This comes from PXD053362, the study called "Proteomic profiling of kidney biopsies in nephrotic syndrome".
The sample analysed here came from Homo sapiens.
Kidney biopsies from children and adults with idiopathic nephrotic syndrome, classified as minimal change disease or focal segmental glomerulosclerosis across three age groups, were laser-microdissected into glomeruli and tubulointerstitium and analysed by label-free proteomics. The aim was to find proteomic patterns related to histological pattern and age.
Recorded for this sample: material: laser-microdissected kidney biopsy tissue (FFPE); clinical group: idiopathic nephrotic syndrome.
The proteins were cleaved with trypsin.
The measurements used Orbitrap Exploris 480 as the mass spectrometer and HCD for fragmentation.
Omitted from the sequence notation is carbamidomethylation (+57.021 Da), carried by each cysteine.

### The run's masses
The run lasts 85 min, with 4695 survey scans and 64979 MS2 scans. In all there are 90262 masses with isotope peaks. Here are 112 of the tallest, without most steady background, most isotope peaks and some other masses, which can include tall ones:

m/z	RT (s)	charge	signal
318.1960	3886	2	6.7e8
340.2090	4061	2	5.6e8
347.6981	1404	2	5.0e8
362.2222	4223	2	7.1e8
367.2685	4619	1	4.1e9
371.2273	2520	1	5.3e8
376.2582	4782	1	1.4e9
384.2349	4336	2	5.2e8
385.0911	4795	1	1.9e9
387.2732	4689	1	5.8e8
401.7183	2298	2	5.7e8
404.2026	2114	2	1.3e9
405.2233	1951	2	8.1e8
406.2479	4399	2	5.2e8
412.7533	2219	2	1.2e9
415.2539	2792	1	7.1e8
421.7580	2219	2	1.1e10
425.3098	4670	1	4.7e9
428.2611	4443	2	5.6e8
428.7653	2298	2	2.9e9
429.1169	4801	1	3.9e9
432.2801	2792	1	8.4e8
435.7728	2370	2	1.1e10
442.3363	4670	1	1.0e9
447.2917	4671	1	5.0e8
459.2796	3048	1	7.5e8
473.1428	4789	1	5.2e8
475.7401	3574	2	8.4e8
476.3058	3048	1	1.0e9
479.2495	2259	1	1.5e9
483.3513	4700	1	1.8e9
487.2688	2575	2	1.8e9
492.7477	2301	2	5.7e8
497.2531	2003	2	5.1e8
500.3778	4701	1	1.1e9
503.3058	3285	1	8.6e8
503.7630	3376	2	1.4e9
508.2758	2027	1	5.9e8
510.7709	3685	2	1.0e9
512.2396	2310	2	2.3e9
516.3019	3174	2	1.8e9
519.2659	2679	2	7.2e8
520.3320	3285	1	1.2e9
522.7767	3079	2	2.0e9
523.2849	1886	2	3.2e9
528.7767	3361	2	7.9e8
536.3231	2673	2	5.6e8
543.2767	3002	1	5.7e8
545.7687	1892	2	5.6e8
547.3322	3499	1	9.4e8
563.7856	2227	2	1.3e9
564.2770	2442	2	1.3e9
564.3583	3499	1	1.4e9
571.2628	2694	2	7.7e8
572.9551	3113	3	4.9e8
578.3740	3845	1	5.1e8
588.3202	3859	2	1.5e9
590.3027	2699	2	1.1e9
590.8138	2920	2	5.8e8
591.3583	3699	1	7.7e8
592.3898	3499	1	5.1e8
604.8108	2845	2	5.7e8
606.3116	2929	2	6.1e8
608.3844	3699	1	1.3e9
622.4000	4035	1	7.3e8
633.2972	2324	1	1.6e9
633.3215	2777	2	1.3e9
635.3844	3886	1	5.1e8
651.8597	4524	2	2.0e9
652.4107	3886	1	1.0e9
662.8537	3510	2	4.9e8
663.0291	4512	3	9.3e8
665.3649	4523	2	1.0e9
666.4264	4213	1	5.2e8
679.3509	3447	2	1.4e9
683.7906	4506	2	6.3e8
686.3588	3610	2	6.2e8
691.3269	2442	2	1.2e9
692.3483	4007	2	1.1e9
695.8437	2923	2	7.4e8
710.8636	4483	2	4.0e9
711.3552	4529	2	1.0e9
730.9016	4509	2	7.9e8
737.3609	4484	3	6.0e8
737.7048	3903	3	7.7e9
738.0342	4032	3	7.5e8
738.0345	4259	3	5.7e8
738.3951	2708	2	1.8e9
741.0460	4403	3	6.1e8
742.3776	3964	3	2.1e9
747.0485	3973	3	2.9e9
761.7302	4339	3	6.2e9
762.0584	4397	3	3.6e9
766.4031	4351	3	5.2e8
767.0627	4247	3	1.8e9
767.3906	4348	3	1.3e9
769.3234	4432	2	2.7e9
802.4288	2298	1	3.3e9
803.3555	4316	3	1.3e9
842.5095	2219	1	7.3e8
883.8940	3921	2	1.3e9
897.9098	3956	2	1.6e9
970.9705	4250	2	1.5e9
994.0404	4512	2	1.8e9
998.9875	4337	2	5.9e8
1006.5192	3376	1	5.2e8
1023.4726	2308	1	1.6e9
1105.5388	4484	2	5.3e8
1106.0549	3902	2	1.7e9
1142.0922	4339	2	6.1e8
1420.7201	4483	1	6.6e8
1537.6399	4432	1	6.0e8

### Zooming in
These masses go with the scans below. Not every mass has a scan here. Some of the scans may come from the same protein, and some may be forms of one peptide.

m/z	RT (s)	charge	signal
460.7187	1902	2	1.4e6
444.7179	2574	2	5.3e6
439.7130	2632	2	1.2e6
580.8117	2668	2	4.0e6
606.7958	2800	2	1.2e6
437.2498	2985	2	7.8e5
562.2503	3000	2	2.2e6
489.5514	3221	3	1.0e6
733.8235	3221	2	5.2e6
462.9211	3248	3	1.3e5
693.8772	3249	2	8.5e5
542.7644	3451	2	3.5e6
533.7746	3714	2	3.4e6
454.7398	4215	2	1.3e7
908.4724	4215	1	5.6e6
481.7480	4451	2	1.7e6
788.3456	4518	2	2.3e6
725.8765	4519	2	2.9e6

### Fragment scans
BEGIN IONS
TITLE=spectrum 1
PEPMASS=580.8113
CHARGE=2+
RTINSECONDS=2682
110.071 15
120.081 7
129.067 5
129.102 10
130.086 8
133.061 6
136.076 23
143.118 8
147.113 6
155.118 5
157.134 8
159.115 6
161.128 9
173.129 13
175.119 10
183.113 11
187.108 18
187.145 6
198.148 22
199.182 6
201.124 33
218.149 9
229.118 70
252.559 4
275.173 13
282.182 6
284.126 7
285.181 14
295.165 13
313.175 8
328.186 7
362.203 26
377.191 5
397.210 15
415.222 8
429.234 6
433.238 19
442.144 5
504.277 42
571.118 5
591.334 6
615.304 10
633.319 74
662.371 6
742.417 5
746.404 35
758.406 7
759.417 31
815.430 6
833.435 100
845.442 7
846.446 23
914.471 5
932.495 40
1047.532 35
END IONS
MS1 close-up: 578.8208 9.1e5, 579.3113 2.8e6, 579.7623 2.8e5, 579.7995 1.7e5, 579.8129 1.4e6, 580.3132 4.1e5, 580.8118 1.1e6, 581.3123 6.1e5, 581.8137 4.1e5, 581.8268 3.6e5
Likeliest peptide: [+27.9949]-TVVSLTQEQK
Estimated probability: 80%
Next best: other (prob. 20%)
From: ATP-dependent translocase ABCB1 (ABCB1, P08183), if the peptide is right
Ion assignments: 129.102 y1-H2O; 130.086 y1-NH3; 147.113 y1; 187.108 internal-VS; 201.124 a2; 229.118 b2; 275.173 y2; 328.186 b3; 397.210 b4-H2O; 415.222 b4; 615.304 y5-H2O; 633.319 y5; 746.404 y6; 815.430 y7-H2O; 833.435 y7; 932.495 y8

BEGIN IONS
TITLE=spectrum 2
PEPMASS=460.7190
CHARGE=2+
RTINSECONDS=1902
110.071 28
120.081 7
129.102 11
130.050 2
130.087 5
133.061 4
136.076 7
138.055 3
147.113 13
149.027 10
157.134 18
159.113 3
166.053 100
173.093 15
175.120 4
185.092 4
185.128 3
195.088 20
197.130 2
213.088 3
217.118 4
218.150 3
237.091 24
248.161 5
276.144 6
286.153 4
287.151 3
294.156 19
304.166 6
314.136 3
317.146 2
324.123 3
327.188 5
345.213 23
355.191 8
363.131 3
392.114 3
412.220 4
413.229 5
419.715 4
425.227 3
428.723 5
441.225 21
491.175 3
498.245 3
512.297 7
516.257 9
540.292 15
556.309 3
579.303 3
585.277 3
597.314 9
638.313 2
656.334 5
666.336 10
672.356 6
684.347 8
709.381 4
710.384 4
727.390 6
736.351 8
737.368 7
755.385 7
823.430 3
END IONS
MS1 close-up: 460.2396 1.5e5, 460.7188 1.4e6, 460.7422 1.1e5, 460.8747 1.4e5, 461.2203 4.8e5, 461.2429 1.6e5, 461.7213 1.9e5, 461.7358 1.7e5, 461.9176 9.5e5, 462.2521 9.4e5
Likeliest peptide: HGVFVGSAM[+15.9949]
Estimated probability: 99%
From: Phosphoenolpyruvate carboxykinase [GTP], mitochondrial (PCK2, Q16822)
Ion assignments: 110.071 H immonium; 120.081 F immonium; 166.053 y1; 173.093 y2-CH4SO; 195.088 b2; 237.091 y2; 276.144 b3-H2O; 294.156 b3; 304.166 internal-GVF; 317.146 y4-CH4SO; 324.123 y3; 363.131 y4-H2O; 413.229 a4; 428.723 prec-CH4SO^2; 441.225 b4; 512.297 a5; 540.292 b5; 579.303 b6-H2O; 597.314 b6; 666.336 b7-H2O; 684.347 b7; 727.390 a8; 737.368 b8-H2O; 755.385 b8

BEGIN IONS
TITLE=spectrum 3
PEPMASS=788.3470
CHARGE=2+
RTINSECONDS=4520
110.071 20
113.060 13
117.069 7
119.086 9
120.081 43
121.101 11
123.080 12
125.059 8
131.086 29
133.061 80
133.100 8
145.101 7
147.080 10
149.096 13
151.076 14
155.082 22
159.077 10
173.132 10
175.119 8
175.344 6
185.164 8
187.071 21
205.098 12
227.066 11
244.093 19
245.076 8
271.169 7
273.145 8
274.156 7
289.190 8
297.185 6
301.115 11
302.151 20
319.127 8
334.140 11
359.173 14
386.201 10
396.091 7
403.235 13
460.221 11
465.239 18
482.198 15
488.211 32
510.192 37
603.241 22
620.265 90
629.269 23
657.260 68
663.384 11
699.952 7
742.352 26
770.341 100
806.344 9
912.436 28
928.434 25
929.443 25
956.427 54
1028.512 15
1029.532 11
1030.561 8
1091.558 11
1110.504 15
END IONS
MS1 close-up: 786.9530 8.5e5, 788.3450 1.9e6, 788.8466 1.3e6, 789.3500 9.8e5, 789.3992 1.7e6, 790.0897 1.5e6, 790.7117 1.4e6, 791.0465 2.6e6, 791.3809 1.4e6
Likeliest peptide: DEAGHFLWPGFGEN
Estimated probability: 99%
From: Phosphoenolpyruvate carboxykinase [GTP], mitochondrial (PCK2, Q16822)
Ion assignments: 110.071 H immonium; 120.081 F immonium; 133.061 y1; 155.082 internal-PG; 159.077 internal-GE-CO; 187.071 internal-GE; 205.098 internal-GF; 227.066 b2-H2O; 244.093 y2-H2O; 245.076 b2; 301.115 y3-H2O; 302.151 internal-PGF; 319.127 y3; 334.140 internal-FGE; 359.173 internal-PGFG; 482.198 a5; 488.211 internal-PGFGE; 510.192 b5; 603.241 y6-NH3; 620.265 y6; 629.269 a6; 657.260 b6; 742.352 a7; 770.341 b7; 806.344 y7; 928.434 a8; 929.443 a8 13C; 956.427 b8; 1110.504 b10

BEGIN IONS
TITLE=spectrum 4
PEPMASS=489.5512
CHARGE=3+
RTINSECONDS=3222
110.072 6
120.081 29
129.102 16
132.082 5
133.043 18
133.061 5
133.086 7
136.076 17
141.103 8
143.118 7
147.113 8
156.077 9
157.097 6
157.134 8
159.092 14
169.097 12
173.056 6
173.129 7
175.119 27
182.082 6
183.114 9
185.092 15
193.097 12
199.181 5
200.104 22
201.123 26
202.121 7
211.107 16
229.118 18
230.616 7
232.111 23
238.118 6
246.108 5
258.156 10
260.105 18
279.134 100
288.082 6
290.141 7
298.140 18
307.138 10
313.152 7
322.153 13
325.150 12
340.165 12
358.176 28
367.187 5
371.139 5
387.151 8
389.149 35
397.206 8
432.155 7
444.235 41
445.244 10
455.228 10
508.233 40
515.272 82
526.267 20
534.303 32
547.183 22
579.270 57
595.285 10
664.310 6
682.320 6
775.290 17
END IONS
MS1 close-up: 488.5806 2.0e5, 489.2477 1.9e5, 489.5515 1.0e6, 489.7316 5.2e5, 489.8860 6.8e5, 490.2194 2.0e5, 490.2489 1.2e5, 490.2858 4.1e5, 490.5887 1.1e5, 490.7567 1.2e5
Likeliest peptide: VECVGDDIAWM[+15.9949]R
Estimated probability: 99%
From: Phosphoenolpyruvate carboxykinase [GTP], mitochondrial (PCK2, Q16822)
Ion assignments: 133.043 C(cam) immonium; 159.092 W immonium; 175.119 y1; 201.123 a2; 211.107 b2-H2O; 229.118 b2; 246.108 y3-NH3^2; 258.156 y2-CH4SO; 288.082 internal-GDD; 290.141 y4^2; 322.153 y2; 371.139 b3-H2O; 387.151 internal-VGDD; 389.149 b3; 432.155 internal-CVGD; 444.235 y3-CH4SO; 508.233 y3; 515.272 y4-CH4SO; 579.270 y4; 775.290 b7

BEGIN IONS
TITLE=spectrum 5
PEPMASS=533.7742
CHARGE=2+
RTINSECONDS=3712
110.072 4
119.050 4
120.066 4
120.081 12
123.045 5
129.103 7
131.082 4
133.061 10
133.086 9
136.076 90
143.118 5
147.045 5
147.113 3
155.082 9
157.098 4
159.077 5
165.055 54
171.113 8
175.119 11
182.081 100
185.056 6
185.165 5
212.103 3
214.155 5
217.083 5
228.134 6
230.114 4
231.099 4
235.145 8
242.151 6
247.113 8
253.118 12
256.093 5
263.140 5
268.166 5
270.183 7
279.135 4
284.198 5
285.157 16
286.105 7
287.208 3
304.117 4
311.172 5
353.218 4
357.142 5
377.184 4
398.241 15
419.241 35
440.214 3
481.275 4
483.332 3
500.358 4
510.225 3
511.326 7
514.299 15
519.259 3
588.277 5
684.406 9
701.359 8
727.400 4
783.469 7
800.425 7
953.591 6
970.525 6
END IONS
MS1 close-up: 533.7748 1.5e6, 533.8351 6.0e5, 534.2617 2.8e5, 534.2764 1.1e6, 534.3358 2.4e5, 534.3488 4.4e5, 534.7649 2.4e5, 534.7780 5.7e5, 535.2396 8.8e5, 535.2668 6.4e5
Likeliest peptide: IGVQLTDSAY
Estimated probability: 99%
From: Phosphoenolpyruvate carboxykinase [GTP], mitochondrial (PCK2, Q16822)
Ion assignments: 136.076 Y immonium; 143.118 a2; 171.113 b2; 182.081 y1; 253.118 y2; 270.183 b3; 285.157 internal-GVQ; 286.105 internal-TDS-H2O; 304.117 internal-TDS; 398.241 b4; 483.332 a5; 511.326 b5; 727.400 b7

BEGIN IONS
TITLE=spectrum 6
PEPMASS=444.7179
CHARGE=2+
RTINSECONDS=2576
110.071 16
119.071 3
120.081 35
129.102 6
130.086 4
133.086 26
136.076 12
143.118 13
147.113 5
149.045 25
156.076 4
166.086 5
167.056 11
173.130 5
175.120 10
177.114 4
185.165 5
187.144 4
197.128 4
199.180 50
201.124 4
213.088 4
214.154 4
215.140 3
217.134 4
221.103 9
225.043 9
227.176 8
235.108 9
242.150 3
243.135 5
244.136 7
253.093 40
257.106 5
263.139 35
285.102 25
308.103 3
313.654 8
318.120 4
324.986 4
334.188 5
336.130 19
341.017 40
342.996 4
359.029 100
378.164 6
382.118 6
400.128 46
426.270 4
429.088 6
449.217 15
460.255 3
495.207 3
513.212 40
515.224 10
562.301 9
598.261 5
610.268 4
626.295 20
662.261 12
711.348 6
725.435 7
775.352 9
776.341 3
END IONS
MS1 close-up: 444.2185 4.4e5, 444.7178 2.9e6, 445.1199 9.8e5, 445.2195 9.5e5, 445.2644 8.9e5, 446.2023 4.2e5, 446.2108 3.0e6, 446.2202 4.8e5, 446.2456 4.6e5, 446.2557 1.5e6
Likeliest peptide: IIM[+15.9949]HDPF
Estimated probability: 99%
From: Phosphoenolpyruvate carboxykinase [GTP], mitochondrial (PCK2, Q16822) (or a close relative)
Ion assignments: 110.071 H immonium; 120.081 F immonium; 166.086 y1; 199.180 a2; 227.176 b2; 263.139 y2; 313.654 b5^2; 378.164 y3; 400.128 internal-M[+15.9949]HD; 513.212 internal-IM[+15.9949]HD; 515.224 y4; 562.301 b5-CH4SO; 598.261 y5-CH4SO; 626.295 b5; 662.261 y5; 711.348 y6-CH4SO; 775.352 y6

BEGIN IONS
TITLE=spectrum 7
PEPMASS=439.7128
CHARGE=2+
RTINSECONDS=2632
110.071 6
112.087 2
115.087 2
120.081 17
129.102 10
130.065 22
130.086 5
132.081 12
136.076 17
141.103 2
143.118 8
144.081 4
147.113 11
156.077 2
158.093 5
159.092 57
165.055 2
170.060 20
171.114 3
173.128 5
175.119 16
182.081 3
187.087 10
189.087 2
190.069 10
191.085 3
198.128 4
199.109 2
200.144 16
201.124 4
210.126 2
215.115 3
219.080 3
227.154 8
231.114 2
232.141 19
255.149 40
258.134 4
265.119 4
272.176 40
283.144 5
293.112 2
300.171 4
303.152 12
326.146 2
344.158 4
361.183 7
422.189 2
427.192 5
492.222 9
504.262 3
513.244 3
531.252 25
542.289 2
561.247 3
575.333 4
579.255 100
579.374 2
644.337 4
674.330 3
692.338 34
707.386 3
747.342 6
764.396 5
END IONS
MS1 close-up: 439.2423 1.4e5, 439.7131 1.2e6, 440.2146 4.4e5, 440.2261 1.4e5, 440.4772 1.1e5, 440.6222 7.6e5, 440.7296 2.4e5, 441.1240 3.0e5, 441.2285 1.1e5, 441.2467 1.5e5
Likeliest peptide: WLSMEGR
Estimated probability: 99%
From: Phosphoenolpyruvate carboxykinase [GTP], mitochondrial (PCK2, Q16822)
Ion assignments: 112.087 R-NH3 immonium; 158.093 y1-NH3; 159.092 W immonium; 173.128 internal-LS-CO; 175.119 y1; 191.085 internal-SM-CO; 201.124 internal-LS; 215.115 y2-NH3; 219.080 internal-SM; 232.141 y2; 272.176 a2; 300.171 b2; 344.158 y3-NH3; 361.183 y3; 492.222 y4; 561.247 y5-H2O; 579.255 y5; 674.330 y6-H2O; 692.338 y6

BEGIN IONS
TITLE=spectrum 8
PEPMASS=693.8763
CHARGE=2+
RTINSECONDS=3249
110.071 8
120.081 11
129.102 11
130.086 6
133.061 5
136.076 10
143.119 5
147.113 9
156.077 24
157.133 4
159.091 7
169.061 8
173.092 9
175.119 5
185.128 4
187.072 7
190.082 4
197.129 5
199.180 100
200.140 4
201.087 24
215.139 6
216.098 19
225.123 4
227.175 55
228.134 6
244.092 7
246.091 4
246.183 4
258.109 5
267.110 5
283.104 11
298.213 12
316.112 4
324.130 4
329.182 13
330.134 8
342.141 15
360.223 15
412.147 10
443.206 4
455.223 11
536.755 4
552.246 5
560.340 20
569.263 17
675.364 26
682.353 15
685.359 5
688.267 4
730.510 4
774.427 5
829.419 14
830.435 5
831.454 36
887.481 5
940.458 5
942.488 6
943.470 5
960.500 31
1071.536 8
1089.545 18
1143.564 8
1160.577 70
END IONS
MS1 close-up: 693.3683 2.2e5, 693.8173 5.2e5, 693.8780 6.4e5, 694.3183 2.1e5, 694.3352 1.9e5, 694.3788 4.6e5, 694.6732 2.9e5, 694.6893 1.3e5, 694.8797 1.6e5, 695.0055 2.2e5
Likeliest peptide: LIAEEGVDSLNVK
Estimated probability: 99%
From: Mitochondrial proton/calcium exchanger protein (LETM1, O95202)
Ion assignments: 129.102 y1-H2O; 130.086 y1-NH3; 147.113 y1; 157.133 internal-IA-CO; 169.061 internal-EG-H2O; 173.092 internal-AE-CO; 185.128 internal-IA; 187.072 internal-EG; 199.180 a2; 200.140 internal-LN-CO; 201.087 internal-AE; 227.175 b2; 228.134 internal-LN; 246.183 y2; 298.213 b3; 316.112 internal-EEG; 329.182 y6-H2O^2; 360.223 y3; 536.755 y10-NH3^2; 560.340 y5; 675.364 y6; 685.359 prec-NH3^2; 774.427 y7; 831.454 y8; 942.488 y9-H2O; 943.470 y9-NH3; 960.500 y9; 1071.536 y10-H2O; 1089.545 y10; 1143.564 y11-NH3; 1160.577 y11

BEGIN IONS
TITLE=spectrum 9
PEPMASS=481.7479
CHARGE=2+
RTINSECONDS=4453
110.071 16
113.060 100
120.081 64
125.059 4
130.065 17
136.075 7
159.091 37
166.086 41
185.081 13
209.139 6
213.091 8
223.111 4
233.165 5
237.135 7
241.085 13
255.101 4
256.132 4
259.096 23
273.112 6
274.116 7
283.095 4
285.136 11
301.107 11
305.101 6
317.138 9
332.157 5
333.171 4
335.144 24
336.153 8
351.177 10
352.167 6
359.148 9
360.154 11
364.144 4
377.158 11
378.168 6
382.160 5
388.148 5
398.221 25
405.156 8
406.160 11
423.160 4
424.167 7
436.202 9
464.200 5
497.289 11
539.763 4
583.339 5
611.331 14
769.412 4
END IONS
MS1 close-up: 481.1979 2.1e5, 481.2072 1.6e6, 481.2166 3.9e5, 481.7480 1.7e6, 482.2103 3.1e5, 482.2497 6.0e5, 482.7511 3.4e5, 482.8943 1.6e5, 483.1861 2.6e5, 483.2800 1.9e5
Likeliest peptide: IFHVNWF
Estimated probability: 90%
From: Phosphoenolpyruvate carboxykinase [GTP], mitochondrial (PCK2, Q16822) (or a close relative)
Ion assignments: 110.071 H immonium; 120.081 F immonium; 159.091 W immonium; 166.086 y1; 233.165 a2; 351.177 internal-HVN; 352.167 y2; 398.221 b3; 497.289 b4; 583.339 a5; 611.331 b5

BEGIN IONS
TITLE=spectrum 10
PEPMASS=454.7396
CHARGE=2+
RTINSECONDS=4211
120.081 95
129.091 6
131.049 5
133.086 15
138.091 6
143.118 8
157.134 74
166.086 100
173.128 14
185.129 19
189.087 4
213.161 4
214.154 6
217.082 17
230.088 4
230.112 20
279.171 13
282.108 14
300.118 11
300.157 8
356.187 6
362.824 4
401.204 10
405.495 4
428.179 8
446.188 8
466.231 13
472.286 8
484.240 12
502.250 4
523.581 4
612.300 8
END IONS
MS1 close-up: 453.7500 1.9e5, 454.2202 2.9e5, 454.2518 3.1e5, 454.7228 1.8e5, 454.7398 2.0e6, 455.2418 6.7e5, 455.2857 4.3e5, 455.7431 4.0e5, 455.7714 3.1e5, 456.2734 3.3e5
Likeliest peptide: AIDTTQLF
Estimated probability: 99%
From: Phosphoenolpyruvate carboxykinase [GTP], mitochondrial (PCK2, Q16822)
Ion assignments: 120.081 F immonium; 157.134 a2; 166.086 y1; 185.129 b2; 189.087 internal-DT-CO; 217.082 internal-DT; 279.171 y2; 300.157 b3; 401.204 b4; 446.188 internal-DTTQ; 484.240 b5-H2O; 502.250 b5; 612.300 b6-H2O

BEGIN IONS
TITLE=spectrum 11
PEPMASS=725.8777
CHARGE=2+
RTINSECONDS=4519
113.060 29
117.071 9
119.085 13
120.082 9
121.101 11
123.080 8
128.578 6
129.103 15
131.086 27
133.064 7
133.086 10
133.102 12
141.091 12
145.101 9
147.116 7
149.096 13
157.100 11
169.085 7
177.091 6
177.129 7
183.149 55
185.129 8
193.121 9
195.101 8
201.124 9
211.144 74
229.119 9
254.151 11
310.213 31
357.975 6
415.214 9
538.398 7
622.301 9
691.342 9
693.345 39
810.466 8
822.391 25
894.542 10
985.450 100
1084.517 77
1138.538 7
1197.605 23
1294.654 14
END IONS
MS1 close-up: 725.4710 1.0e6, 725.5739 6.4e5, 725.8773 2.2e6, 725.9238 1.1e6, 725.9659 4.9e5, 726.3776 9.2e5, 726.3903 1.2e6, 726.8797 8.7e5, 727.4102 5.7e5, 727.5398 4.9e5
Likeliest peptide: GVPLVYEAFNWR
Estimated probability: 99%
From: Phosphoenolpyruvate carboxykinase [GTP], mitochondrial (PCK2, Q16822)
Ion assignments: 120.082 F immonium; 129.103 a2; 157.100 b2; 183.149 internal-PL-CO; 211.144 internal-PL; 254.151 b3; 310.213 internal-VPL; 622.301 y4; 693.345 y5; 822.391 y6; 985.450 y7; 1084.517 y8; 1197.605 y9; 1294.654 y10

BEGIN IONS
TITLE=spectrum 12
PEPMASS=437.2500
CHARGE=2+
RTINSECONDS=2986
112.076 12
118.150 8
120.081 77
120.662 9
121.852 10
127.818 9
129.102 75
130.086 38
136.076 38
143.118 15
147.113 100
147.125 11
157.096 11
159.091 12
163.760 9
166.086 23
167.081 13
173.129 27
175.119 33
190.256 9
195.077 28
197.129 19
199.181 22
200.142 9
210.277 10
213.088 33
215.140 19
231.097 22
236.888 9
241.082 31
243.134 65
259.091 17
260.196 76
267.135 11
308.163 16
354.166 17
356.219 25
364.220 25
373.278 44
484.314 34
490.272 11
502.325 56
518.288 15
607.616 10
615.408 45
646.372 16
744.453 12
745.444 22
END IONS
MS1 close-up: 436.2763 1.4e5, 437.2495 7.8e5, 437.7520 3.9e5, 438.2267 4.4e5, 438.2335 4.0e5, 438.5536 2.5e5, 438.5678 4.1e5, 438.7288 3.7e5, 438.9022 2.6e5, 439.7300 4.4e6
Likeliest peptide: EELELLK
Estimated probability: 50%
Next best: EEIELLK (prob. 50%)
Leucine and isoleucine cannot be told apart here.
From: Mitochondrial proton/calcium exchanger protein (LETM1, O95202) (or a close relative)
Ion assignments (best match): 129.102 y1-H2O; 130.086 y1-NH3; 147.113 y1; 215.140 internal-EL-CO; 231.097 a2; 241.082 b2-H2O; 243.134 internal-EL; 259.091 b2; 260.196 y2; 354.166 b3-H2O; 356.219 internal-LEL; 364.220 y6-NH3^2; 373.278 y3; 484.314 y4-H2O; 502.325 y4; 615.408 y5; 744.453 y6

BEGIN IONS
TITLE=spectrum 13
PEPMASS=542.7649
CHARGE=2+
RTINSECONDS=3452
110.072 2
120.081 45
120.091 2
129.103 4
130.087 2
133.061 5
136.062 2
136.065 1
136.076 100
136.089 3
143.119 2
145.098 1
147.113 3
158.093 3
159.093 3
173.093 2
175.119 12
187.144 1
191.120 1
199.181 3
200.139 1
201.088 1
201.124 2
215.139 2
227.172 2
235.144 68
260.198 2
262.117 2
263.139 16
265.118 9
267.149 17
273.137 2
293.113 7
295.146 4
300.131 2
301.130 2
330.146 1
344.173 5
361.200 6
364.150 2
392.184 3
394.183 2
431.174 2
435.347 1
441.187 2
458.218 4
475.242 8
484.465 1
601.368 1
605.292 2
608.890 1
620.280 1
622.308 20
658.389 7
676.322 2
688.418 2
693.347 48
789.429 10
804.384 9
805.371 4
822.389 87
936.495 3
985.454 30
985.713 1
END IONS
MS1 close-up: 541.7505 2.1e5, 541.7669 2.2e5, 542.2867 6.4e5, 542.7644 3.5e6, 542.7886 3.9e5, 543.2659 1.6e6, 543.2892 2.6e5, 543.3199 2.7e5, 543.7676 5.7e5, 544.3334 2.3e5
Against scan 11, the neutral mass is about 366.23 Da lighter. The peaks in common include scan 11's y4, y5, y6 and y7.
Likeliest peptide: VYEAFNWR
Estimated probability: 99%
From: Phosphoenolpyruvate carboxykinase [GTP], mitochondrial (PCK2, Q16822)
Ion assignments: 120.081 F immonium; 136.076 Y immonium; 158.093 y1-NH3; 159.093 W immonium; 173.093 internal-EA-CO; 175.119 y1; 201.088 internal-EA; 235.144 a2; 262.117 internal-FN; 263.139 b2; 265.118 internal-YE-CO; 273.137 internal-NW-CO; 293.113 internal-YE; 301.130 internal-NW; 344.173 y2-NH3; 361.200 y2; 364.150 internal-YEA; 392.184 b3; 458.218 y3-NH3; 475.242 y3; 605.292 y4-NH3; 622.308 y4; 676.322 y5-NH3; 693.347 y5; 804.384 y6-H2O; 805.371 y6-NH3; 822.389 y6; 985.454 y7

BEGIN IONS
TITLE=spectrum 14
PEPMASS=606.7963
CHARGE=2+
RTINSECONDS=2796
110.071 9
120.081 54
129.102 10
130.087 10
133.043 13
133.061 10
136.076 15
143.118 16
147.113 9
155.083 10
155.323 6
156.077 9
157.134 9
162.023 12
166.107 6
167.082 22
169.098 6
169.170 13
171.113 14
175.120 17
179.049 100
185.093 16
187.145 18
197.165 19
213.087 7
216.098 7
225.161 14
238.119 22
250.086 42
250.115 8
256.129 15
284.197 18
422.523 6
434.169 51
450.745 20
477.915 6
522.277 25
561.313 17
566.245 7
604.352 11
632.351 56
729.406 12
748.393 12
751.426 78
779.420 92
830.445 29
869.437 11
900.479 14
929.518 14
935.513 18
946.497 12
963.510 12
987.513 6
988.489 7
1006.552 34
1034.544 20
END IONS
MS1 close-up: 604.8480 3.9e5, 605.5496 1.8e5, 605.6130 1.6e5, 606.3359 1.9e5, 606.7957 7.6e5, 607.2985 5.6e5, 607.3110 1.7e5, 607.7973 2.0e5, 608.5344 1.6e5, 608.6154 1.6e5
Likeliest peptide: RYVAAAFPSAC
Estimated probability: 99%
From: Phosphoenolpyruvate carboxykinase [GTP], mitochondrial (PCK2, Q16822)
Ion assignments: 120.081 F immonium; 133.043 C(cam) immonium; 136.076 Y immonium; 143.118 internal-VA-CO; 167.082 internal-PS-H2O; 171.113 internal-VA; 179.049 y1; 185.093 internal-PS; 238.119 internal-PSA-H2O; 250.086 y2; 256.129 internal-PSA; 434.169 y4; 561.313 b5; 632.351 b6; 751.426 a7; 779.420 b7; 935.513 a9; 963.510 b9; 1006.552 a10; 1034.544 b10

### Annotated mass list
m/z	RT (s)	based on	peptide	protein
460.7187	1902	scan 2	HGVFVGSAM[+15.9949]	PCK2
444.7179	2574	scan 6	IIM[+15.9949]HDPF	PCK2 (or a close relative)
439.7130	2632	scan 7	WLSMEGR	PCK2
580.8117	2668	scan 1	[+27.9949]-TVVSLTQEQK (uncertain)	ABCB1, if the peptide is right
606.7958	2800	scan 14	RYVAAAFPSAC	PCK2
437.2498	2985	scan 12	EELELLK (I or L uncertain)	LETM1 (or a close relative)
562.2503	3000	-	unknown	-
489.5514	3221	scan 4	VECVGDDIAWM[+15.9949]R	PCK2
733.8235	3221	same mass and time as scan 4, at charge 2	VECVGDDIAWM[+15.9949]R	PCK2
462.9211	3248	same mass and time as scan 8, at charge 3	LIAEEGVDSLNVK	LETM1
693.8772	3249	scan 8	LIAEEGVDSLNVK	LETM1
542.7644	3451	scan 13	VYEAFNWR	PCK2
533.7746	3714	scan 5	IGVQLTDSAY	PCK2
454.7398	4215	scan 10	AIDTTQLF	PCK2
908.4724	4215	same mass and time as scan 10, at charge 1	AIDTTQLF	PCK2
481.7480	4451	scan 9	IFHVNWF	PCK2 (or a close relative)
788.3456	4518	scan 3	DEAGHFLWPGFGEN	PCK2
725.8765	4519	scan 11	GVPLVYEAFNWR	PCK2

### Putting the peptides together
- Scans 2, 3, 4, 5, 6, 7, 9, 10, 11, 13 and 14: 11 peptides of Phosphoenolpyruvate carboxykinase [GTP], mitochondrial (PCK2, Q16822). These scans cover residues 174-183, 296-306, 323-334, 458-478, 492-498, 515-521, 529-535, 538-551 and 589-596 of its 640 residues. 2 of the peptides could also come from a close relative.
- Scans 8 and 12: 2 peptides of Mitochondrial proton/calcium exchanger protein (LETM1, O95202). These scans cover residues 361-373 and 567-573 of its 739 residues. 1 of the peptides could also come from a close relative.